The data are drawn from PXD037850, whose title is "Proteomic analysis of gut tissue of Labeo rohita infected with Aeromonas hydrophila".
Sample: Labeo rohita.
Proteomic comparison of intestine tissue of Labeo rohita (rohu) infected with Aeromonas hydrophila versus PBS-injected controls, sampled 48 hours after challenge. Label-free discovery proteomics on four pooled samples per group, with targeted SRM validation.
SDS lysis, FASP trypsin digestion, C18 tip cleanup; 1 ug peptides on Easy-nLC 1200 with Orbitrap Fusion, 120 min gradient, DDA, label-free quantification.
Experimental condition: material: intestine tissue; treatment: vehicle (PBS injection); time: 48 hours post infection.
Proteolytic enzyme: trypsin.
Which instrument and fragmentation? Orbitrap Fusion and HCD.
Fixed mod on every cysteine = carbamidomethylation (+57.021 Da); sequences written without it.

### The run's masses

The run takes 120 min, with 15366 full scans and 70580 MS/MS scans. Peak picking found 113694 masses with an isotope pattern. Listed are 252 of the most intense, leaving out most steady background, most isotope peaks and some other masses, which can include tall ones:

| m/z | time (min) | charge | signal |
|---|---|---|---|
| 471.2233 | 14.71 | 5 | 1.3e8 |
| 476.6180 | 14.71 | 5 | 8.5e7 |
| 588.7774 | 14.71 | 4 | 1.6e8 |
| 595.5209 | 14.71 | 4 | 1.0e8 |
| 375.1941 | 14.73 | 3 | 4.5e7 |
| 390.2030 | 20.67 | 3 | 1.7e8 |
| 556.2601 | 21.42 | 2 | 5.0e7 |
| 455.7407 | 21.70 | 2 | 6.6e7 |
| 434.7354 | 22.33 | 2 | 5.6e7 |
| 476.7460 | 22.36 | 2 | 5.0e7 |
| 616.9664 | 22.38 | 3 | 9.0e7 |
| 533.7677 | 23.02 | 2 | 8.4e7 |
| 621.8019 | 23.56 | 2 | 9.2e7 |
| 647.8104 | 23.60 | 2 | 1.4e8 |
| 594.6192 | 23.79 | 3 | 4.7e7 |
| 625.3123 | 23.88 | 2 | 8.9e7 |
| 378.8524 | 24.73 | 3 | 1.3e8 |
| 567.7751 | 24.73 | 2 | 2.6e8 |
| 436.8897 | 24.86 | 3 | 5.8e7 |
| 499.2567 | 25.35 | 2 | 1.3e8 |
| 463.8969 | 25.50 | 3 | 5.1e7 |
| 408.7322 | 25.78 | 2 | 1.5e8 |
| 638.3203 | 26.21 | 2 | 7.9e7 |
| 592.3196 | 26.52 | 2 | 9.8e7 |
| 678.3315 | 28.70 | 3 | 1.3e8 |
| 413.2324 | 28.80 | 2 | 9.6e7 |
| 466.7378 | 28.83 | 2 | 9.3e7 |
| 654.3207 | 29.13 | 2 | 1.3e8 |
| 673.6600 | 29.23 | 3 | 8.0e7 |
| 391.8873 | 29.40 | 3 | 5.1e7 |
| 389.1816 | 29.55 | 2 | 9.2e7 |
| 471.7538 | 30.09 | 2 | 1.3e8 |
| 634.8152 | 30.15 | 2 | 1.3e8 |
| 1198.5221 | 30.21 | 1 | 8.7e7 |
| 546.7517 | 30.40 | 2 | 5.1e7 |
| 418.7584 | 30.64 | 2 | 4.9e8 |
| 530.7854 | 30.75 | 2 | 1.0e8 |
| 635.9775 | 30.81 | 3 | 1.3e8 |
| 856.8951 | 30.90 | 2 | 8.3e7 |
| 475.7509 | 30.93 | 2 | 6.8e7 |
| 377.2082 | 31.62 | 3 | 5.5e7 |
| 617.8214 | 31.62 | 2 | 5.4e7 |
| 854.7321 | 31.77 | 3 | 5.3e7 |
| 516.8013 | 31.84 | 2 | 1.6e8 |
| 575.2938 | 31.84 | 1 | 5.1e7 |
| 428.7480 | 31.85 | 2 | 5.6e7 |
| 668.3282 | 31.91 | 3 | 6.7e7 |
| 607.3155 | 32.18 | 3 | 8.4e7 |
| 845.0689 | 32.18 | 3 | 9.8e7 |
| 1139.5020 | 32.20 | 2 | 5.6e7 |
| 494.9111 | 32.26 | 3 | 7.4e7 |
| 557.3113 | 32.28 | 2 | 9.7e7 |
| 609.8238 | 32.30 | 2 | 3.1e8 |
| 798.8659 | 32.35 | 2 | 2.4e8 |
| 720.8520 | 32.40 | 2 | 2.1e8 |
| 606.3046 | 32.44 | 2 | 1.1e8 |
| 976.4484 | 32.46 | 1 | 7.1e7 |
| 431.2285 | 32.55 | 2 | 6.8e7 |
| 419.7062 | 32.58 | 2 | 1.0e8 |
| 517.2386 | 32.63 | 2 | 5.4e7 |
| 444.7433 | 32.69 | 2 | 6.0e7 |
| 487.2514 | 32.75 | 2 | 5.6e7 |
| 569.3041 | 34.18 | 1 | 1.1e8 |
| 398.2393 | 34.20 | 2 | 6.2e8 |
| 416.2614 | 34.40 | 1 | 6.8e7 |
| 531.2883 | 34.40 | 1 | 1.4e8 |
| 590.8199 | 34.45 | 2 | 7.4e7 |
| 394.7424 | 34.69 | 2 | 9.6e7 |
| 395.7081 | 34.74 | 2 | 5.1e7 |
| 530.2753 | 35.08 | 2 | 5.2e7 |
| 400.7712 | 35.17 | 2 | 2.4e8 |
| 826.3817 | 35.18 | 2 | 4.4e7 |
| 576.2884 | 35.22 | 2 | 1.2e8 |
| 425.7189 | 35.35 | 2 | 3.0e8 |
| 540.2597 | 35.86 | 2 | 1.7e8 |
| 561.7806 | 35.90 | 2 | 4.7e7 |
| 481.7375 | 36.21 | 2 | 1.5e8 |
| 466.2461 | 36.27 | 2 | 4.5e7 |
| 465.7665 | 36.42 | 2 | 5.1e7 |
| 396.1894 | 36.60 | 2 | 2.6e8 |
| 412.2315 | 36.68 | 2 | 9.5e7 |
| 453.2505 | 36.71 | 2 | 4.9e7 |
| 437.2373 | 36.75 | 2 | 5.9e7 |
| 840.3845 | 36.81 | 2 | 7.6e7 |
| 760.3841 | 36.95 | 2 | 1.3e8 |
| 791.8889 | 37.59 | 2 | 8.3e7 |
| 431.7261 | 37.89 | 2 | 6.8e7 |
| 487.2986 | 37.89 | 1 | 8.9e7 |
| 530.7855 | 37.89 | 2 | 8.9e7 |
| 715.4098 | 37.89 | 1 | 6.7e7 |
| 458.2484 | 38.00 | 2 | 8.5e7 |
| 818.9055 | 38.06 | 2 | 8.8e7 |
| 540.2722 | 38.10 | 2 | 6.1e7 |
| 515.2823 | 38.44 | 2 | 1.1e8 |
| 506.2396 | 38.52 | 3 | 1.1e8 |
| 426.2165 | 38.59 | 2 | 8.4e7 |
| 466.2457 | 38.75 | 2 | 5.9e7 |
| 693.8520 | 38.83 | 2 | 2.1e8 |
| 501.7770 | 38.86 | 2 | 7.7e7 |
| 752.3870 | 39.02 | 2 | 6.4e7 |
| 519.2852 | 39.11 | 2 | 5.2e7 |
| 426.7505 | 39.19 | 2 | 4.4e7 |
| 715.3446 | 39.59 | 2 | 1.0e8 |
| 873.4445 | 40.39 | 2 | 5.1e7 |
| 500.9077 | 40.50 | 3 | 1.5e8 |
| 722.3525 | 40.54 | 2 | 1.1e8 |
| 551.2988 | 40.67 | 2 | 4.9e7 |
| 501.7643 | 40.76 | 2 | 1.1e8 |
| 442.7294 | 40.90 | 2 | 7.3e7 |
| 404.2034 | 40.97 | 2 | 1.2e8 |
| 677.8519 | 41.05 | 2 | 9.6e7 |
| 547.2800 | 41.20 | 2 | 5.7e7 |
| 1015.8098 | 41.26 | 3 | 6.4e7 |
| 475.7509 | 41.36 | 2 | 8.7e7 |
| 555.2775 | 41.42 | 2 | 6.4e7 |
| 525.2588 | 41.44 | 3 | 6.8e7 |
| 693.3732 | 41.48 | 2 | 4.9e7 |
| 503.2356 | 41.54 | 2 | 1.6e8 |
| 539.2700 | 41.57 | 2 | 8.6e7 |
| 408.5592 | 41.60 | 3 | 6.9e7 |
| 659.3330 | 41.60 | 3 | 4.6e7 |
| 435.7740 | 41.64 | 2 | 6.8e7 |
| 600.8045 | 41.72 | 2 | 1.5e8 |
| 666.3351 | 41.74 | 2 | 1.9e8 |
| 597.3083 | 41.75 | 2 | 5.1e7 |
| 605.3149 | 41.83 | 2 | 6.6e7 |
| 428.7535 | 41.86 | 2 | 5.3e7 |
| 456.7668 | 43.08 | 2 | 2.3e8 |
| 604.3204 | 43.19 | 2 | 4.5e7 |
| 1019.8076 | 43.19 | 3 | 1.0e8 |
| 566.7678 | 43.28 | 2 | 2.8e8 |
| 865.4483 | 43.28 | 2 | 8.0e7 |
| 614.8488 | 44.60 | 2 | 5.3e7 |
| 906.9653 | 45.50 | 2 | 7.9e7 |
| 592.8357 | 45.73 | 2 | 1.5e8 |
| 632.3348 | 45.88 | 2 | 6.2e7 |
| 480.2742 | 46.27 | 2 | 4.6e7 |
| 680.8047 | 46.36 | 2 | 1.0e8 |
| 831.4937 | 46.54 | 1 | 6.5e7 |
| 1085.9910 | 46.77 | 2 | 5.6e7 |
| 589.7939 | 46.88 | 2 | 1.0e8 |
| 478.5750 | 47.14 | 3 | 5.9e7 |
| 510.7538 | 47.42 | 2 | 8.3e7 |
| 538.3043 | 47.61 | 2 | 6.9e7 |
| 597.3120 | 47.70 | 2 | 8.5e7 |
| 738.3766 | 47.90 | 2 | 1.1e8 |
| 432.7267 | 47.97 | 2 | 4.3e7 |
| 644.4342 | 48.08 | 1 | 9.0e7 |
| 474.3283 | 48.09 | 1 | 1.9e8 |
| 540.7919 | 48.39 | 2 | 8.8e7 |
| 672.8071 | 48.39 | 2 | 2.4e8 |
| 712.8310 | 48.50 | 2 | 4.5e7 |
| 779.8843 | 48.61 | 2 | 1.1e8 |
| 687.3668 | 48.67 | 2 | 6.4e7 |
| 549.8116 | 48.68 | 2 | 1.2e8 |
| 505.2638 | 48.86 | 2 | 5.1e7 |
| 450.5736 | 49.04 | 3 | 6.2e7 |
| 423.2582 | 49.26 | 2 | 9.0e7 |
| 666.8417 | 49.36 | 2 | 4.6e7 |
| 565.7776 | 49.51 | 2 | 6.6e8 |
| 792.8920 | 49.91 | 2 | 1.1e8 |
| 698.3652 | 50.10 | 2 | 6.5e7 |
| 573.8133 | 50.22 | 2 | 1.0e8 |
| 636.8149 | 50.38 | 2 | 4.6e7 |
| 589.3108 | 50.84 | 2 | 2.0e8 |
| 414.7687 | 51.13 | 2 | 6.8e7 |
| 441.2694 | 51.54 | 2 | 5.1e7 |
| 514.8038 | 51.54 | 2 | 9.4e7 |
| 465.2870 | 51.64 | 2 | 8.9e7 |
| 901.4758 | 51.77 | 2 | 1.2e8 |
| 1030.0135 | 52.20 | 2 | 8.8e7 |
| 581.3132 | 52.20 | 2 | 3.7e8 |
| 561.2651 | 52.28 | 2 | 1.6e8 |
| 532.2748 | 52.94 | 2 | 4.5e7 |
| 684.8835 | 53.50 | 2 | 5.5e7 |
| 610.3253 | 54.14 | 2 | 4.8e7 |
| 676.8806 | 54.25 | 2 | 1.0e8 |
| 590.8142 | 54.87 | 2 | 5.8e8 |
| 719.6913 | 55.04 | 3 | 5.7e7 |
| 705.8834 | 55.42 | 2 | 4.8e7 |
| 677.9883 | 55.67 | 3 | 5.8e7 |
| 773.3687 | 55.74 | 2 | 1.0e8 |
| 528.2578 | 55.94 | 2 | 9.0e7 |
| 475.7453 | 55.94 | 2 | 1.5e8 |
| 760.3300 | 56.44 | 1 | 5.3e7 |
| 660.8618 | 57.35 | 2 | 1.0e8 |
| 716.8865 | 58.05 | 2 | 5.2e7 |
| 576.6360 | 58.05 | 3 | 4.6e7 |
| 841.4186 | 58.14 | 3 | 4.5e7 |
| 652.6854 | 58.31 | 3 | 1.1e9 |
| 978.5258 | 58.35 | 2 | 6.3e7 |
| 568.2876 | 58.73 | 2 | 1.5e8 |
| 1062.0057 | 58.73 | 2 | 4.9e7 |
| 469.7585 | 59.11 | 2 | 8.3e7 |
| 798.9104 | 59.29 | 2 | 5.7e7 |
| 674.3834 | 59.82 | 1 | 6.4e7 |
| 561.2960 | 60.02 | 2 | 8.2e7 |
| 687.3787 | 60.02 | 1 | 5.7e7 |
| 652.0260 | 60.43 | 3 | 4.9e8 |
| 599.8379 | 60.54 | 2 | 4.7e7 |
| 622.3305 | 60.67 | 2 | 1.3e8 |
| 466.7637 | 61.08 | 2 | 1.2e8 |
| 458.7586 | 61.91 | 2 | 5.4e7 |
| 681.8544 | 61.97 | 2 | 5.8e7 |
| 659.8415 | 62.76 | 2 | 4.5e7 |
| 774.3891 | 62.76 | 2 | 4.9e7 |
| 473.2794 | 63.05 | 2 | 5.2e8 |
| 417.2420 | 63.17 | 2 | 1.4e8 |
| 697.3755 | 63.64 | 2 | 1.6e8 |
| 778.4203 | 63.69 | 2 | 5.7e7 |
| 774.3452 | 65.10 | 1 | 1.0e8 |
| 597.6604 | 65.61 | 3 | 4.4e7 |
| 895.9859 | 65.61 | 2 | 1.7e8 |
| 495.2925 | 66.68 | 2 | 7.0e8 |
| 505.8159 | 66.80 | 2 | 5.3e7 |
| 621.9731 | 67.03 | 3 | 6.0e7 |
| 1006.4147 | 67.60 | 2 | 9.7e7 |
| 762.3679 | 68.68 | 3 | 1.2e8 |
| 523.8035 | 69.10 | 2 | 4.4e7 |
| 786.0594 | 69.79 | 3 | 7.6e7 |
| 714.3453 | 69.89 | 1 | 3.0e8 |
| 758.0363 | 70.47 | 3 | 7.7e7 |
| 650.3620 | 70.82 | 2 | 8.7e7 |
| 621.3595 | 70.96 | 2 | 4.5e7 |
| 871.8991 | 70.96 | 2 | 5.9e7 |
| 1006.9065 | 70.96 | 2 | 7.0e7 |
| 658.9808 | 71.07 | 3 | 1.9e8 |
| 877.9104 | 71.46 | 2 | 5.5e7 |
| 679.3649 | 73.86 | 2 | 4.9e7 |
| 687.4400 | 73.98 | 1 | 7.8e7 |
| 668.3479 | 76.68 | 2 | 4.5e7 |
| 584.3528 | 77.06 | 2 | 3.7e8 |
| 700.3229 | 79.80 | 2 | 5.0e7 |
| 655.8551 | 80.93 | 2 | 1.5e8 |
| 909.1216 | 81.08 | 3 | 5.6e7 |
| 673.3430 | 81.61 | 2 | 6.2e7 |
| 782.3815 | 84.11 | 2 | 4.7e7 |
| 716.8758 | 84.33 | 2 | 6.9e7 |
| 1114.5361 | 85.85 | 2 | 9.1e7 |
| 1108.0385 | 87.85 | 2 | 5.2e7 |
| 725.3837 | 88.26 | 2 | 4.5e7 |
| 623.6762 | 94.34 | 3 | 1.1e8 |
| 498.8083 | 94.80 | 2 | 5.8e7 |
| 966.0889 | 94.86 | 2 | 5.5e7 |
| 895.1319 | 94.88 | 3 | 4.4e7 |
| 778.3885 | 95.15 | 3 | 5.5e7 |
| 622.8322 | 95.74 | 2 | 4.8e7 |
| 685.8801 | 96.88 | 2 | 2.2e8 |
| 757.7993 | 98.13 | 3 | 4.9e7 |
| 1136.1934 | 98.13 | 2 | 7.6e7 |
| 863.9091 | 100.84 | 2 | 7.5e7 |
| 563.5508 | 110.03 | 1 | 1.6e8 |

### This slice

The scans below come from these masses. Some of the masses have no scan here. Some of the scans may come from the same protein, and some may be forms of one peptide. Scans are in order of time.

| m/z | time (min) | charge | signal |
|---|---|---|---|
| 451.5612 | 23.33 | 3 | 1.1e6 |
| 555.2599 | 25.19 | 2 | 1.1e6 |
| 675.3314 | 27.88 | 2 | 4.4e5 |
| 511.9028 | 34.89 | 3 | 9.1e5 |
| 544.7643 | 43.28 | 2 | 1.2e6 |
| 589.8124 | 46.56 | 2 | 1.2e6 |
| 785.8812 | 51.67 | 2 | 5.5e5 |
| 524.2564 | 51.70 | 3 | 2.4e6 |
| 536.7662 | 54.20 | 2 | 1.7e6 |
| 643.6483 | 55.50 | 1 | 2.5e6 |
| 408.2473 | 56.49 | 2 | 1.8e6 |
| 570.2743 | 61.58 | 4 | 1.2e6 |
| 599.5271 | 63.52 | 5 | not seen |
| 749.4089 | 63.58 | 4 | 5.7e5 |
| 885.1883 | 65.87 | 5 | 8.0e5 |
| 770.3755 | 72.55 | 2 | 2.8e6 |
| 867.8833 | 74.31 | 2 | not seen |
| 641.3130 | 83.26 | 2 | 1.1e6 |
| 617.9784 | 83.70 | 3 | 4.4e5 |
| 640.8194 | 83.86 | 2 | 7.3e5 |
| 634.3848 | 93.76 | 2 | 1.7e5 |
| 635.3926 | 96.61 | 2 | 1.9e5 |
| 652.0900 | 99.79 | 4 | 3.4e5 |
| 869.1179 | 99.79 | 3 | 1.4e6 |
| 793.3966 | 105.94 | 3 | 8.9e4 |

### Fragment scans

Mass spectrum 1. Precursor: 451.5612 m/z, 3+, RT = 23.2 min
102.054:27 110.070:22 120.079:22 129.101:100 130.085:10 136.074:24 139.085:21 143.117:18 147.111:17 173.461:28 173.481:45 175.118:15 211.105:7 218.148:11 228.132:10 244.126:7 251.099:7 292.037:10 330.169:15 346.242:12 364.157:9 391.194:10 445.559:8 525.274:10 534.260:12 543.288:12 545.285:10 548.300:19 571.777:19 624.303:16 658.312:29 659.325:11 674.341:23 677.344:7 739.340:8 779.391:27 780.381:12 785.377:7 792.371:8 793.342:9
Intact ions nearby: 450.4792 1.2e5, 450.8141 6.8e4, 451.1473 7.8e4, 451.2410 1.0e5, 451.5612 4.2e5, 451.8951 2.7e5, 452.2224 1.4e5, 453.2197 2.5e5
Proposed peptide: EGVKFDESDKAK
Estimated probability: 0.99
Annotation:
a1 102.054
F immonium 120.079
y1-H2O 129.101
y1-NH3 130.085
y1 147.111
y2 218.148
y6-H2O++ 330.169
y3 346.242
int. KFD 391.194
prec-H2O+++ 445.559
y9++ 534.260
b5-H2O 543.288
y5 548.300
b6-H2O 658.312
y6-H2O 659.325
y6 677.344
y7 792.371

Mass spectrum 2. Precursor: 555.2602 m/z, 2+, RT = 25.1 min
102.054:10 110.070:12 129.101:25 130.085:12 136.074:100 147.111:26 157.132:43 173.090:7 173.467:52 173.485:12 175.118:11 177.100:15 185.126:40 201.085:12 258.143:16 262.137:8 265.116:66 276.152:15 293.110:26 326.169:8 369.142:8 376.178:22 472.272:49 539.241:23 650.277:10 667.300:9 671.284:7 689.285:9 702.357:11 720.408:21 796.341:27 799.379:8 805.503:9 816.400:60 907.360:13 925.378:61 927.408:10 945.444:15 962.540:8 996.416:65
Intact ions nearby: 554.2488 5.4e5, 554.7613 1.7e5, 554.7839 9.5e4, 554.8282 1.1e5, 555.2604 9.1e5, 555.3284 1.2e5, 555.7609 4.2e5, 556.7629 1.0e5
Proposed peptide: IAEEQYNDK
Estimated probability: 0.99
Annotation:
E immonium 102.054
y1-H2O 129.101
y1-NH3 130.085
Y immonium 136.074
y1 147.111
a2 157.132
int. AE-CO 173.090
b2 185.126
int. AE 201.085
y2 262.137
y3 376.178
y4 539.241
y5-NH3 650.277
y5 667.300
y6 796.341
y7 925.378
y8 996.416

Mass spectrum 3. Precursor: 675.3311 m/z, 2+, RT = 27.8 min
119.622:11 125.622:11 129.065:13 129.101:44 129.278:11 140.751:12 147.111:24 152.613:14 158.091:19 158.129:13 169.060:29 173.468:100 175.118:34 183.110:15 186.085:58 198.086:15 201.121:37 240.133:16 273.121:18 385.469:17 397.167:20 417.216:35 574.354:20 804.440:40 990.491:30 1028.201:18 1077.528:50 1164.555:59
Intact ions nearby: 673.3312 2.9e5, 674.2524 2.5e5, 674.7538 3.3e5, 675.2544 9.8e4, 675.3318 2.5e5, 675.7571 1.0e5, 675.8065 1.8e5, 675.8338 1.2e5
Proposed peptide: GQSSGETEGAVTVK
Estimated probability: 0.90
Annotation:
int. GA 129.065
y1-H2O 129.101
y1 147.111
a2 158.091
b2-NH3 169.060
int. VT-H2O 183.110
b2 186.085
int. VT 201.121
b3 273.121
y6 574.354
y8 804.440
y10 990.491
y11 1077.528
y12 1164.555

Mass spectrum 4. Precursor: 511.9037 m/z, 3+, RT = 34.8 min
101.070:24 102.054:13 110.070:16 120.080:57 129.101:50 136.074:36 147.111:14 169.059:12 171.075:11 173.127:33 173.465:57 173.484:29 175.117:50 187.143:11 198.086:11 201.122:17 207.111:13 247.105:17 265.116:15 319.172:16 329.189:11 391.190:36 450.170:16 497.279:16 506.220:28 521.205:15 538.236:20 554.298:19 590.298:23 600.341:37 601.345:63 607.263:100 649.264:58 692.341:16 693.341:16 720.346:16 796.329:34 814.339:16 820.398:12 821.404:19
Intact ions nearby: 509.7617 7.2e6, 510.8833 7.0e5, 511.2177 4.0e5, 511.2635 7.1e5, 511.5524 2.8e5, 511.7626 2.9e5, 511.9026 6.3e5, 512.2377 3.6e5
Proposed peptide: EGSGHAQFITDTDR
Estimated probability: 0.90
Annotation:
Q immonium 101.070
a1 102.054
H immonium 110.070
F immonium 120.080
b2-H2O 169.059
y1 175.117
y3 391.190
b5-H2O 450.170
y4 506.220
b6-H2O 521.205
y5 607.263
b7-H2O 649.264
y6 720.346
b8-H2O 796.329
b8 814.339

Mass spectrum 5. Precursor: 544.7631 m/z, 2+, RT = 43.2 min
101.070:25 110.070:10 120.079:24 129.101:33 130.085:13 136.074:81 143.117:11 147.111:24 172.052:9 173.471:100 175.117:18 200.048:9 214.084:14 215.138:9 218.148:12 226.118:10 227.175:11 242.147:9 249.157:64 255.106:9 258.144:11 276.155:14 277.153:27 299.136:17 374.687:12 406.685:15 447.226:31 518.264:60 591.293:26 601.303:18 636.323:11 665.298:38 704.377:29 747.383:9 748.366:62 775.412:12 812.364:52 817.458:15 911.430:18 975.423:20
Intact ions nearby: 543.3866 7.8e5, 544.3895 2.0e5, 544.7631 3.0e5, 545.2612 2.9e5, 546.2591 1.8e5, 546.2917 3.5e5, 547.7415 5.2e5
Proposed peptide: IYFM[Oxidation]AGTNR
Estimated probability: 0.99
Annotation:
F immonium 120.079
Y immonium 136.074
y1 175.117
a2 249.157
b2 277.153
y7-CH4SO++ 374.687
y7++ 406.685
y4 447.226
y5 518.264
y6-CH4SO 601.303
y6 665.298
y7-CH4SO 748.366
y7 812.364
y8-CH4SO 911.430
y8 975.423

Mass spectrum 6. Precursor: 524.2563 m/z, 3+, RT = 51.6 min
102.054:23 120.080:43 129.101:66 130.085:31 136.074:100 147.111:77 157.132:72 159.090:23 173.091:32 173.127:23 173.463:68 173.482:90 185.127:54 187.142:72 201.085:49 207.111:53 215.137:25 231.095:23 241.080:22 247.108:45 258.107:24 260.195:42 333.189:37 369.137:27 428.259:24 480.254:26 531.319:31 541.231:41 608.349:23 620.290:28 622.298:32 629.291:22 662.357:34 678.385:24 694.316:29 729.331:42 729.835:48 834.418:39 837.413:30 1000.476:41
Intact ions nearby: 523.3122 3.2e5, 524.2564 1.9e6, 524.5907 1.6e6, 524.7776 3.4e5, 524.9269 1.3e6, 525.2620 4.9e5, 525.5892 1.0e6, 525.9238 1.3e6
Relative to scan 2, this peptide measures about 461.24 Da heavier. Recurring here: scan 2's b2 and y1. Shifted by that mass: that scan's y3 to 837.413 (y6 here), y4 to 1000.476 (y7 here).
Proposed peptide: IAEEQYNDKFWK
Estimated probability: 0.99
Annotation:
E immonium 102.054
F immonium 120.080
y1-H2O 129.101
y1-NH3 130.085
Y immonium 136.074
y1 147.111
a2 157.132
W immonium 159.090
b2 185.127
y2 333.189
y3 480.254
y4 608.349
y9-H2O++ 620.290
y9++ 629.291
y11++ 729.331
y11++ isotope 729.835
y6 837.413
y7 1000.476

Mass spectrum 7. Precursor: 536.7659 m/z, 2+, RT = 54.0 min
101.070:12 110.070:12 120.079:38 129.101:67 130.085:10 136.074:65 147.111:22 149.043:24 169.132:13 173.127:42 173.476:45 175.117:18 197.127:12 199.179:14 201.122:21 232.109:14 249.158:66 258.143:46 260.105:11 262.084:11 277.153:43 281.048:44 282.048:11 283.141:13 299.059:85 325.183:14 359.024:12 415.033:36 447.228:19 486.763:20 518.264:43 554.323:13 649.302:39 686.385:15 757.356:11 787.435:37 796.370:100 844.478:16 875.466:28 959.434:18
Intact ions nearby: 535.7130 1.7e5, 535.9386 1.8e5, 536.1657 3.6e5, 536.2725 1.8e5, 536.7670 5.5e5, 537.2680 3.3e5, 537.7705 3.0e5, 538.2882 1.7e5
Compared with scan 5, the neutral mass is about 15.99 Da lighter. The peaks in common include that scan's b2, y1, y4 and y5. Shifted by that mass: that scan's y6 to 649.302, y7 to 796.370, y8 to 959.434.
Proposed peptide: IYFMAGTNR
Estimated probability: 0.99
Annotation:
F immonium 120.079
Y immonium 136.074
y1 175.117
a2 249.158
int. MAG 260.105
b2 277.153
y4 447.228
y5 518.264
y6 649.302
y7 796.370
y8 959.434

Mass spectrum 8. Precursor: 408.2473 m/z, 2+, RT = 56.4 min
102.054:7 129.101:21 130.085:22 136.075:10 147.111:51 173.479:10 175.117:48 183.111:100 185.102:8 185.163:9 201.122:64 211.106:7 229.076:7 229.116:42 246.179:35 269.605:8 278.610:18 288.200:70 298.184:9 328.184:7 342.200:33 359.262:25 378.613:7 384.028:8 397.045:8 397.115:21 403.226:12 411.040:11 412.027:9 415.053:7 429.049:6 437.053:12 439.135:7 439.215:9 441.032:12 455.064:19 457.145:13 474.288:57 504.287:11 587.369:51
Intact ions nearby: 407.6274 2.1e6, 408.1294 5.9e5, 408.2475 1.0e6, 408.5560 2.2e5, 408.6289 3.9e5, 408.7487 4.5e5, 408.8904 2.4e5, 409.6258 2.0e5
Proposed peptide: EVLDLVK
Estimated probability: 0.95
Annotation:
a1 102.054
y1-H2O 129.101
y1-NH3 130.085
y1 147.111
a2 201.122
b2-H2O 211.106
b2 229.116
y2 246.179
int. VLD 328.184
b3 342.200
y3 359.262
b4-H2O 439.215
y4 474.288
y5 587.369

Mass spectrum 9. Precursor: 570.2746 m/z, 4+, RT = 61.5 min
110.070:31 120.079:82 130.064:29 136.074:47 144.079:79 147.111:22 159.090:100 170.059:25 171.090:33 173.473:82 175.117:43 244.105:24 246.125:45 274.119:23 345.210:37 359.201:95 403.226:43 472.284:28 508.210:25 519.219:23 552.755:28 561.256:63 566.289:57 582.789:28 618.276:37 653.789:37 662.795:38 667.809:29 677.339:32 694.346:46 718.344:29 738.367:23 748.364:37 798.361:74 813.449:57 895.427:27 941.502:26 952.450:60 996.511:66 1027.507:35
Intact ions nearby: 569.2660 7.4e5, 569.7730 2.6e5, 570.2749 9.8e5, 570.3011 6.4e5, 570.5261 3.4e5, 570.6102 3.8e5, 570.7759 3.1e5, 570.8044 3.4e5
Proposed peptide: FQTSHHESTLSSLEQYVER
Estimated probability: 0.60
Annotation:
H immonium 110.070
F immonium 120.079
Y immonium 136.074
y1 175.117
y3 403.226
b9-H2O++ 519.219
y4 566.289
b12-H2O++ 662.795
y5 694.346

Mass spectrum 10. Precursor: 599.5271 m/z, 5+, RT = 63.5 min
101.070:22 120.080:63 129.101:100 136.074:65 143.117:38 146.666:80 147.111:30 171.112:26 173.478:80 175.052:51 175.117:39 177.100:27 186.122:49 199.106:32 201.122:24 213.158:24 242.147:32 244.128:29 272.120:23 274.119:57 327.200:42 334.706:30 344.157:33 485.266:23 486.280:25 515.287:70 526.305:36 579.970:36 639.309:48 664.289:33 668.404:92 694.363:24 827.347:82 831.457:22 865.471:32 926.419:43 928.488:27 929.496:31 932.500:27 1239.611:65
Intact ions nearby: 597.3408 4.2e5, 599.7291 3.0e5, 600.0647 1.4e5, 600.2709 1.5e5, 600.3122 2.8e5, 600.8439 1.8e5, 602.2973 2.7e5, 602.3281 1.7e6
Proposed peptide: LKDQPVTNQLQFTLKPTEDTGLTIHR
Estimated probability: 0.60
Annotation:
Q immonium 101.070
F immonium 120.080
y1 175.117
b4 485.266
y4 526.305
y11 1239.611

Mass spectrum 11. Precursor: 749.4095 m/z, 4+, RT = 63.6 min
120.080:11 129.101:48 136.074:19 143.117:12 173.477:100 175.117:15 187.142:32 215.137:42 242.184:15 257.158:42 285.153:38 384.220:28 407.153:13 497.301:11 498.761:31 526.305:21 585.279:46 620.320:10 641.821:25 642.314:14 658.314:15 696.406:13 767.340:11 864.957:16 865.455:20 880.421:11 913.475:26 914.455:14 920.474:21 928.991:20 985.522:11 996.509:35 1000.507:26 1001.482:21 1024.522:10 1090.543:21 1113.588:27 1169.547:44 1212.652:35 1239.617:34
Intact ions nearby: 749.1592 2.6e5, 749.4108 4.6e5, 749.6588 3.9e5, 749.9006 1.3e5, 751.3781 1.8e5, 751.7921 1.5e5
Proposed peptide: LKDQPVTNQLQFTLKPTEDTGLTIHR isolated at M+1
Estimated probability: 0.90
Annotation:
F immonium 120.080
y1 175.117
b2 242.184
y4 526.305
y11++ 620.320
y6 696.406
y15++ 864.957
y15++ isotope 865.455
y16-NH3++ 920.474
y16++ 928.991
y17++ 985.522
b9 1024.522
b19-NH3++ 1090.543
y11 1239.617

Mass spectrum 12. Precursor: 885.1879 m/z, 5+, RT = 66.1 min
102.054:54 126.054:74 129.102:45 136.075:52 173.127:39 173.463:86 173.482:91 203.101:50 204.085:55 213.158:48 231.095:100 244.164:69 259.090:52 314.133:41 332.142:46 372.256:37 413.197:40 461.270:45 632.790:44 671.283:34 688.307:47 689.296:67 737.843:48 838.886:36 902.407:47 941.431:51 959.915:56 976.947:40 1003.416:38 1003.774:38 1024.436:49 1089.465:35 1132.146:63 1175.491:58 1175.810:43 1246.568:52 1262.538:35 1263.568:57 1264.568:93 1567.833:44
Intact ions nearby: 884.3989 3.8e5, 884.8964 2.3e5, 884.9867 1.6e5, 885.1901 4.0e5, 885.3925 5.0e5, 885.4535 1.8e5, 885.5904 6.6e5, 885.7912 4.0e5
Proposed peptide: TETVEEPIEEEEAEAEKEEATEDEAEVEEEEEDKDKPK isolated at M+1
Estimated probability: 0.90
Annotation:
E immonium 102.054
y1-H2O 129.102
a2 203.101
b2 231.095
y2 244.164
b3-H2O 314.133
b3 332.142
y3 372.256
b4-H2O 413.197
b6-H2O 671.283
y11++ 688.307
b6 689.296
y12++ 737.843
y15++ 902.407
y16++ 959.915
y17++ 1024.436
y10 1246.568

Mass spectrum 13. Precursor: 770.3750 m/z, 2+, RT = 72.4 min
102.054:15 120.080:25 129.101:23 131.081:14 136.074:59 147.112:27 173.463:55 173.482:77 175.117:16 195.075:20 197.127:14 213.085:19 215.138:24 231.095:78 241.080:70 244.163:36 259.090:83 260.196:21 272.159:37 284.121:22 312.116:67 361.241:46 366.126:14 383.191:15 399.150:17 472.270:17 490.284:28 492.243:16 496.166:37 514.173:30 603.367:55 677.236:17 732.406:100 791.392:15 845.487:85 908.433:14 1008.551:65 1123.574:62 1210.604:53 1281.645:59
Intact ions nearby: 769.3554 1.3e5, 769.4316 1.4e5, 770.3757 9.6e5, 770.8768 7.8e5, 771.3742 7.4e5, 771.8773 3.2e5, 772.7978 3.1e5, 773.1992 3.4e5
Proposed peptide: EEASDYLELETIK
Estimated probability: 0.99
Annotation:
a1 102.054
y1-H2O 129.101
Y immonium 136.074
y1 147.112
int. TI-H2O 197.127
int. TI 215.138
a2 231.095
b2-H2O 241.080
b2 259.090
y2 260.196
b3-H2O 312.116
y3 361.241
int. SDY 366.126
b4-H2O 399.150
y4-H2O 472.270
y4 490.284
b5-H2O 514.173
y5 603.367
b6-H2O 677.236
y6 732.406
y7 845.487
y8 1008.551
y9 1123.574
y10 1210.604
y11 1281.645

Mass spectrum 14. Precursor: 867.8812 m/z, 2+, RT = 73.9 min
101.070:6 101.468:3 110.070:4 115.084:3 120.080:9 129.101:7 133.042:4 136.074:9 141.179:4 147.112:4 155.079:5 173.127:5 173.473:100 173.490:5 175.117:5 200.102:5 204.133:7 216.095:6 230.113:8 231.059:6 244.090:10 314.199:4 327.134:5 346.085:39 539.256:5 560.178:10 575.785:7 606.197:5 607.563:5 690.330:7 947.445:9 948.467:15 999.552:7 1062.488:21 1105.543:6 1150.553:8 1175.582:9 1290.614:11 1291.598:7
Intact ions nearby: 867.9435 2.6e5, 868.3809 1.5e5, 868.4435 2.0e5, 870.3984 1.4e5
Proposed peptide: DDDVDIDGTVEEDLGK
Estimated probability: 0.99
Annotation:
y1-H2O 129.101
y1 147.112
y2 204.133
b2 231.059
b3 346.085
b5 560.178
y6 690.330
y9 947.445
y10 1062.488
y11 1175.582
y12 1290.614

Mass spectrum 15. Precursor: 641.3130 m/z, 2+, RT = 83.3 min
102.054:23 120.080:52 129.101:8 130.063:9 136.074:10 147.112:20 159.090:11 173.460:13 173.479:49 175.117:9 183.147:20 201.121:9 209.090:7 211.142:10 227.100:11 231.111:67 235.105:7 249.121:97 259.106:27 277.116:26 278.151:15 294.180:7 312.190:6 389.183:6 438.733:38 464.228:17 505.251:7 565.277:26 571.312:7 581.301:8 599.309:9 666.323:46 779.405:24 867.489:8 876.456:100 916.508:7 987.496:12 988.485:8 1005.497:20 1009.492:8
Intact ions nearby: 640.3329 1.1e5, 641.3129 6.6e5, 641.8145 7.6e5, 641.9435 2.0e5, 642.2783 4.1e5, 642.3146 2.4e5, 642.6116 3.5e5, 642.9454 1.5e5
Proposed peptide: EFEPLTTWMK
Estimated probability: 0.99
Annotation:
a1 102.054
F immonium 120.080
y1-H2O 129.101
y1 147.112
W immonium 159.090
int. PL-CO 183.147
int. EP-H2O 209.090
int. PL 211.142
int. EP 227.100
a2 249.121
b2-H2O 259.106
b2 277.116
y2 278.151
int. PLT-H2O 294.180
int. PLT 312.190
y7++ 438.733
y3 464.228
y4 565.277
int. PLTTW 599.309
y5 666.323
y6 779.405
y7 876.456
y8-H2O 987.496
y8 1005.497

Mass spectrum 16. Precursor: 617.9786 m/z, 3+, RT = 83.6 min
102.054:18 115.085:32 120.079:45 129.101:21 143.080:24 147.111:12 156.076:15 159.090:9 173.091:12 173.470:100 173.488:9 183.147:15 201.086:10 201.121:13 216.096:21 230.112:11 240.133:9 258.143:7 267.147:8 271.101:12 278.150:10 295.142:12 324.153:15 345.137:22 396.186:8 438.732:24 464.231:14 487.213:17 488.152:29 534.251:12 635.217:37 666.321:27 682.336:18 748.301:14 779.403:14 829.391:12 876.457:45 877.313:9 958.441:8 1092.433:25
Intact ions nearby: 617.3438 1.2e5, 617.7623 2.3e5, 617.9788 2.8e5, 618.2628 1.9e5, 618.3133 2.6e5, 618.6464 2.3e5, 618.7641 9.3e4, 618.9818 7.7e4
Compared with scan 15, this peptide measures about 570.30 Da heavier. Recurring here: that scan's y1, y2, y3, y5, y6, y7 and y7++.
Proposed peptide: EALEKEFEPLTTWMK
Estimated probability: 0.99
Annotation:
a1 102.054
F immonium 120.079
y1-H2O 129.101
y1 147.111
W immonium 159.090
a2 173.091
b2 201.086
y2 278.150
y7++ 438.732
y3 464.231
int. EKEF 534.251
y5 666.321
b6-H2O 682.336
y6 779.403
b7-H2O 829.391
y7 876.457
b8-H2O 958.441

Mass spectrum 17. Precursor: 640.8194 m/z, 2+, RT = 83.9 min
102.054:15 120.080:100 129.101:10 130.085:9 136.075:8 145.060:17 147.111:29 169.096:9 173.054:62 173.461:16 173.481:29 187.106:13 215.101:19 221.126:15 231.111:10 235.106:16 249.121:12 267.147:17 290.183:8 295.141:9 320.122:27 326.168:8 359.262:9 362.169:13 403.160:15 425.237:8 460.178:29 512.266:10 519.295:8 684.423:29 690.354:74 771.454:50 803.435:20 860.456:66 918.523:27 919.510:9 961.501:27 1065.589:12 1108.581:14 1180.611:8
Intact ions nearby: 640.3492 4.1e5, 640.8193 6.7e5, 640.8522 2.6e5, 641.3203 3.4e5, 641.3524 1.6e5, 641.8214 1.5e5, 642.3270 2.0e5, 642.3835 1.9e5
Proposed peptide: no confident match

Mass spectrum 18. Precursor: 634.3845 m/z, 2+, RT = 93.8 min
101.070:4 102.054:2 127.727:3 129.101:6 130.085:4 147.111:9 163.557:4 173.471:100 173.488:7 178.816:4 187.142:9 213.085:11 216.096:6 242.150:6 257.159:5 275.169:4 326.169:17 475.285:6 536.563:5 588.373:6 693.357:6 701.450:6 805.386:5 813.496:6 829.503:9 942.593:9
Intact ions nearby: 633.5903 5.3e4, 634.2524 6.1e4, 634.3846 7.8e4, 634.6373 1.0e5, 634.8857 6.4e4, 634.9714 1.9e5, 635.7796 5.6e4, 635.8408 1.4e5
Proposed peptide: DPLLQLISLQK
Estimated probability: 0.99
Annotation:
Q immonium 101.070
y1-H2O 129.101
y1-NH3 130.085
y1 147.111
b2 213.085
y2-H2O 257.159
y2 275.169
b3 326.169
y4 475.285
y5 588.373
y6 701.450
y7 829.503
y8 942.593

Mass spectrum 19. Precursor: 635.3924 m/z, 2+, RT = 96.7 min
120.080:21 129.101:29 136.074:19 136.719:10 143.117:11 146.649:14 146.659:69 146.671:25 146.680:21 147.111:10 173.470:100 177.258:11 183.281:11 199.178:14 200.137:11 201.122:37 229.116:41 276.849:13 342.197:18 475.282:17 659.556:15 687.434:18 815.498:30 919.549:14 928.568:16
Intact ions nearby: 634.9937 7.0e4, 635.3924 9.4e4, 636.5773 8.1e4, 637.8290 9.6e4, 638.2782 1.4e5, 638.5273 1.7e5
Proposed peptide: DLLLQLVSLQK
Estimated probability: 0.99
Annotation:
y1-H2O 129.101
y1 147.111
a2 201.122
b2 229.116
b3 342.197
y4 475.282
y6 687.434
y7 815.498
y8 928.568

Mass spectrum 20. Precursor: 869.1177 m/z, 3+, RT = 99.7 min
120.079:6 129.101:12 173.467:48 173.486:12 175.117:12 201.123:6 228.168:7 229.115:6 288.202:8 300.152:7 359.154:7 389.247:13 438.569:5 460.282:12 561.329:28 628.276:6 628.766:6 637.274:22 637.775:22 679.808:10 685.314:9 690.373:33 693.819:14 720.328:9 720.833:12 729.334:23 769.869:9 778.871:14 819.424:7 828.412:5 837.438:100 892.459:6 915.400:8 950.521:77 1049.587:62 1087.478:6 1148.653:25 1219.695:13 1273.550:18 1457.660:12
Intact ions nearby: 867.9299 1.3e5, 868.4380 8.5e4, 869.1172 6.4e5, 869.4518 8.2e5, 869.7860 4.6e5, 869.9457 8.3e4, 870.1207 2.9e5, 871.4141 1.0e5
Proposed peptide: VKEDAEDQTAADLAVVLFETATLR
Estimated probability: 0.99
Annotation:
F immonium 120.079
y1 175.117
int. DL-CO 201.123
b2 228.168
int. DL 229.115
y2 288.202
int. ADL 300.152
int. TAAD 359.154
y3 389.247
y4 460.282
y5 561.329
b12-H2O++ 628.276
b12-NH3++ 628.766
b12++ 637.274
b12++ isotope 637.775
y6 690.373
b13++ 693.819
b14-H2O++ 720.328
b14-H2O++ isotope 720.833
b14++ 729.334
b15-H2O++ 769.869
b15++ 778.871
y7-H2O 819.424
y7 837.438
b8 915.400
y8 950.521
y9 1049.587
b10 1087.478
y10 1148.653
y11 1219.695
b12 1273.550
b14 1457.660

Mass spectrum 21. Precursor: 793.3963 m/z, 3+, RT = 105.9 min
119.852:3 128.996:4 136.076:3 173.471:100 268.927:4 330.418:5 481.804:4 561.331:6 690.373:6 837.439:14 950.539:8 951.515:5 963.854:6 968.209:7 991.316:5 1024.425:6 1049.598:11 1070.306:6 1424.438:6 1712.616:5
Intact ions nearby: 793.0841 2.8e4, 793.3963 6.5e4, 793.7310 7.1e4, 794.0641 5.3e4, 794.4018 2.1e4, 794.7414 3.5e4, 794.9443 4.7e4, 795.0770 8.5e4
Relative to scan 20, this peptide measures about 227.16 Da lighter. Shared peaks include that scan's y5, y6, y7 and y9.
Proposed peptide: EDAEDQTAADLAVVLFETATLR
Estimated probability: 0.60
Annotation:
y5 561.331
y6 690.373
y7 837.439
y9 1049.598

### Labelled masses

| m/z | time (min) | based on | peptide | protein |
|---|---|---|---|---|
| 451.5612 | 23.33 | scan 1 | EGVKFDESDKAK | Endoplasmin (A0ABQ8MSC1) |
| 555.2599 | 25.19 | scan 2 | IAEEQYNDK | Endoplasmin (A0ABQ8MSC1) |
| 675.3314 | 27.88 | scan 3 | GQSSGETEGAVTVK | von Willebrand factor A domain-containing 5A-like protein (A0A498MDM8) |
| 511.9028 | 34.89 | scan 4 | EGSGHAQFITDTDR | a variant or close relative of von Willebrand factor A domain-containing 5A-like protein (A0A498MDM8) |
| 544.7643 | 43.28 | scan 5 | IYFM[Oxidation]AGTNR | Endoplasmin (A0ABQ8MSC1) |
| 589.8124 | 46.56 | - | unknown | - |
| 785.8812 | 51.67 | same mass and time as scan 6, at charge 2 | IAEEQYNDKFWK | Endoplasmin (A0ABQ8MSC1) |
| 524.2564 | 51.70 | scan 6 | IAEEQYNDKFWK | Endoplasmin (A0ABQ8MSC1) |
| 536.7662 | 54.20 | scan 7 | IYFMAGTNR | Endoplasmin (A0ABQ8MSC1) |
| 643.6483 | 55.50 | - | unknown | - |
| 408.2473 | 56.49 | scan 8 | EVLDLVK | von Willebrand factor A domain-containing 5A-like protein (A0A498MDM8) |
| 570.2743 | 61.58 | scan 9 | FQTSHHESTLSSLEQYVER (uncertain) | Endoplasmin (A0ABQ8MSC1), if the peptide is right |
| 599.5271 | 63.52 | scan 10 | LKDQPVTNQLQFTLKPTEDTGLTIHR (uncertain) | von Willebrand factor A domain-containing 5A-like protein (A0A498MDM8), if the peptide is right |
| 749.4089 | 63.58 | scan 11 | LKDQPVTNQLQFTLKPTEDTGLTIHR isolated at M+1 | von Willebrand factor A domain-containing 5A-like protein (A0A498MDM8) |
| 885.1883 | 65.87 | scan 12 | TETVEEPIEEEEAEAEKEEATEDEAEVEEEEEDKDKPK isolated at M+1 | Endoplasmin (A0ABQ8MSC1) |
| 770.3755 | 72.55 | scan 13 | EEASDYLELETIK | Endoplasmin (A0ABQ8MSC1) |
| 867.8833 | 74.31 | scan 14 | DDDVDIDGTVEEDLGK | Endoplasmin (A0ABQ8MSC1) |
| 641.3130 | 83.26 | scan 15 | EFEPLTTWMK | Endoplasmin (A0ABQ8MSC1) |
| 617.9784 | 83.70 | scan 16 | EALEKEFEPLTTWMK | Endoplasmin (A0ABQ8MSC1) |
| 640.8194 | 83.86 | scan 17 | unknown | - |
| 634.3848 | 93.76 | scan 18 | DPLLQLISLQK | a variant or close relative of von Willebrand factor A domain-containing 5A-like protein (A0A498MDM8) |
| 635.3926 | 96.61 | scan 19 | DLLLQLVSLQK | a variant or close relative of von Willebrand factor A domain-containing 5A-like protein (A0A498MDM8) |
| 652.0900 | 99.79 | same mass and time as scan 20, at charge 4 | VKEDAEDQTAADLAVVLFETATLR | Endoplasmin (A0ABQ8MSC1) |
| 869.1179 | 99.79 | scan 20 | VKEDAEDQTAADLAVVLFETATLR | Endoplasmin (A0ABQ8MSC1) |
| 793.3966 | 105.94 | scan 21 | EDAEDQTAADLAVVLFETATLR (uncertain) | Endoplasmin (A0ABQ8MSC1), if the peptide is right |

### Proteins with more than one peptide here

- Scans 1, 2, 5, 6, 7, 12, 13, 14, 15, 16 and 20: 10 peptides of Endoplasmin (H4Q32_021802, A0ABQ8MSC1). These scans cover residues 22-37, 253-265, 286-323, 476-487, 539-547, 595-606, 610-624 and 702-725 of its 830 residues. Scans 9 and 21 may belong here too.
- Scans 3, 4, 8, 11, 18 and 19: 6 peptides of von Willebrand factor A domain-containing 5A-like protein (ROHU_026883, A0A498MDM8) or of its close relatives. Scan 10 may belong here too.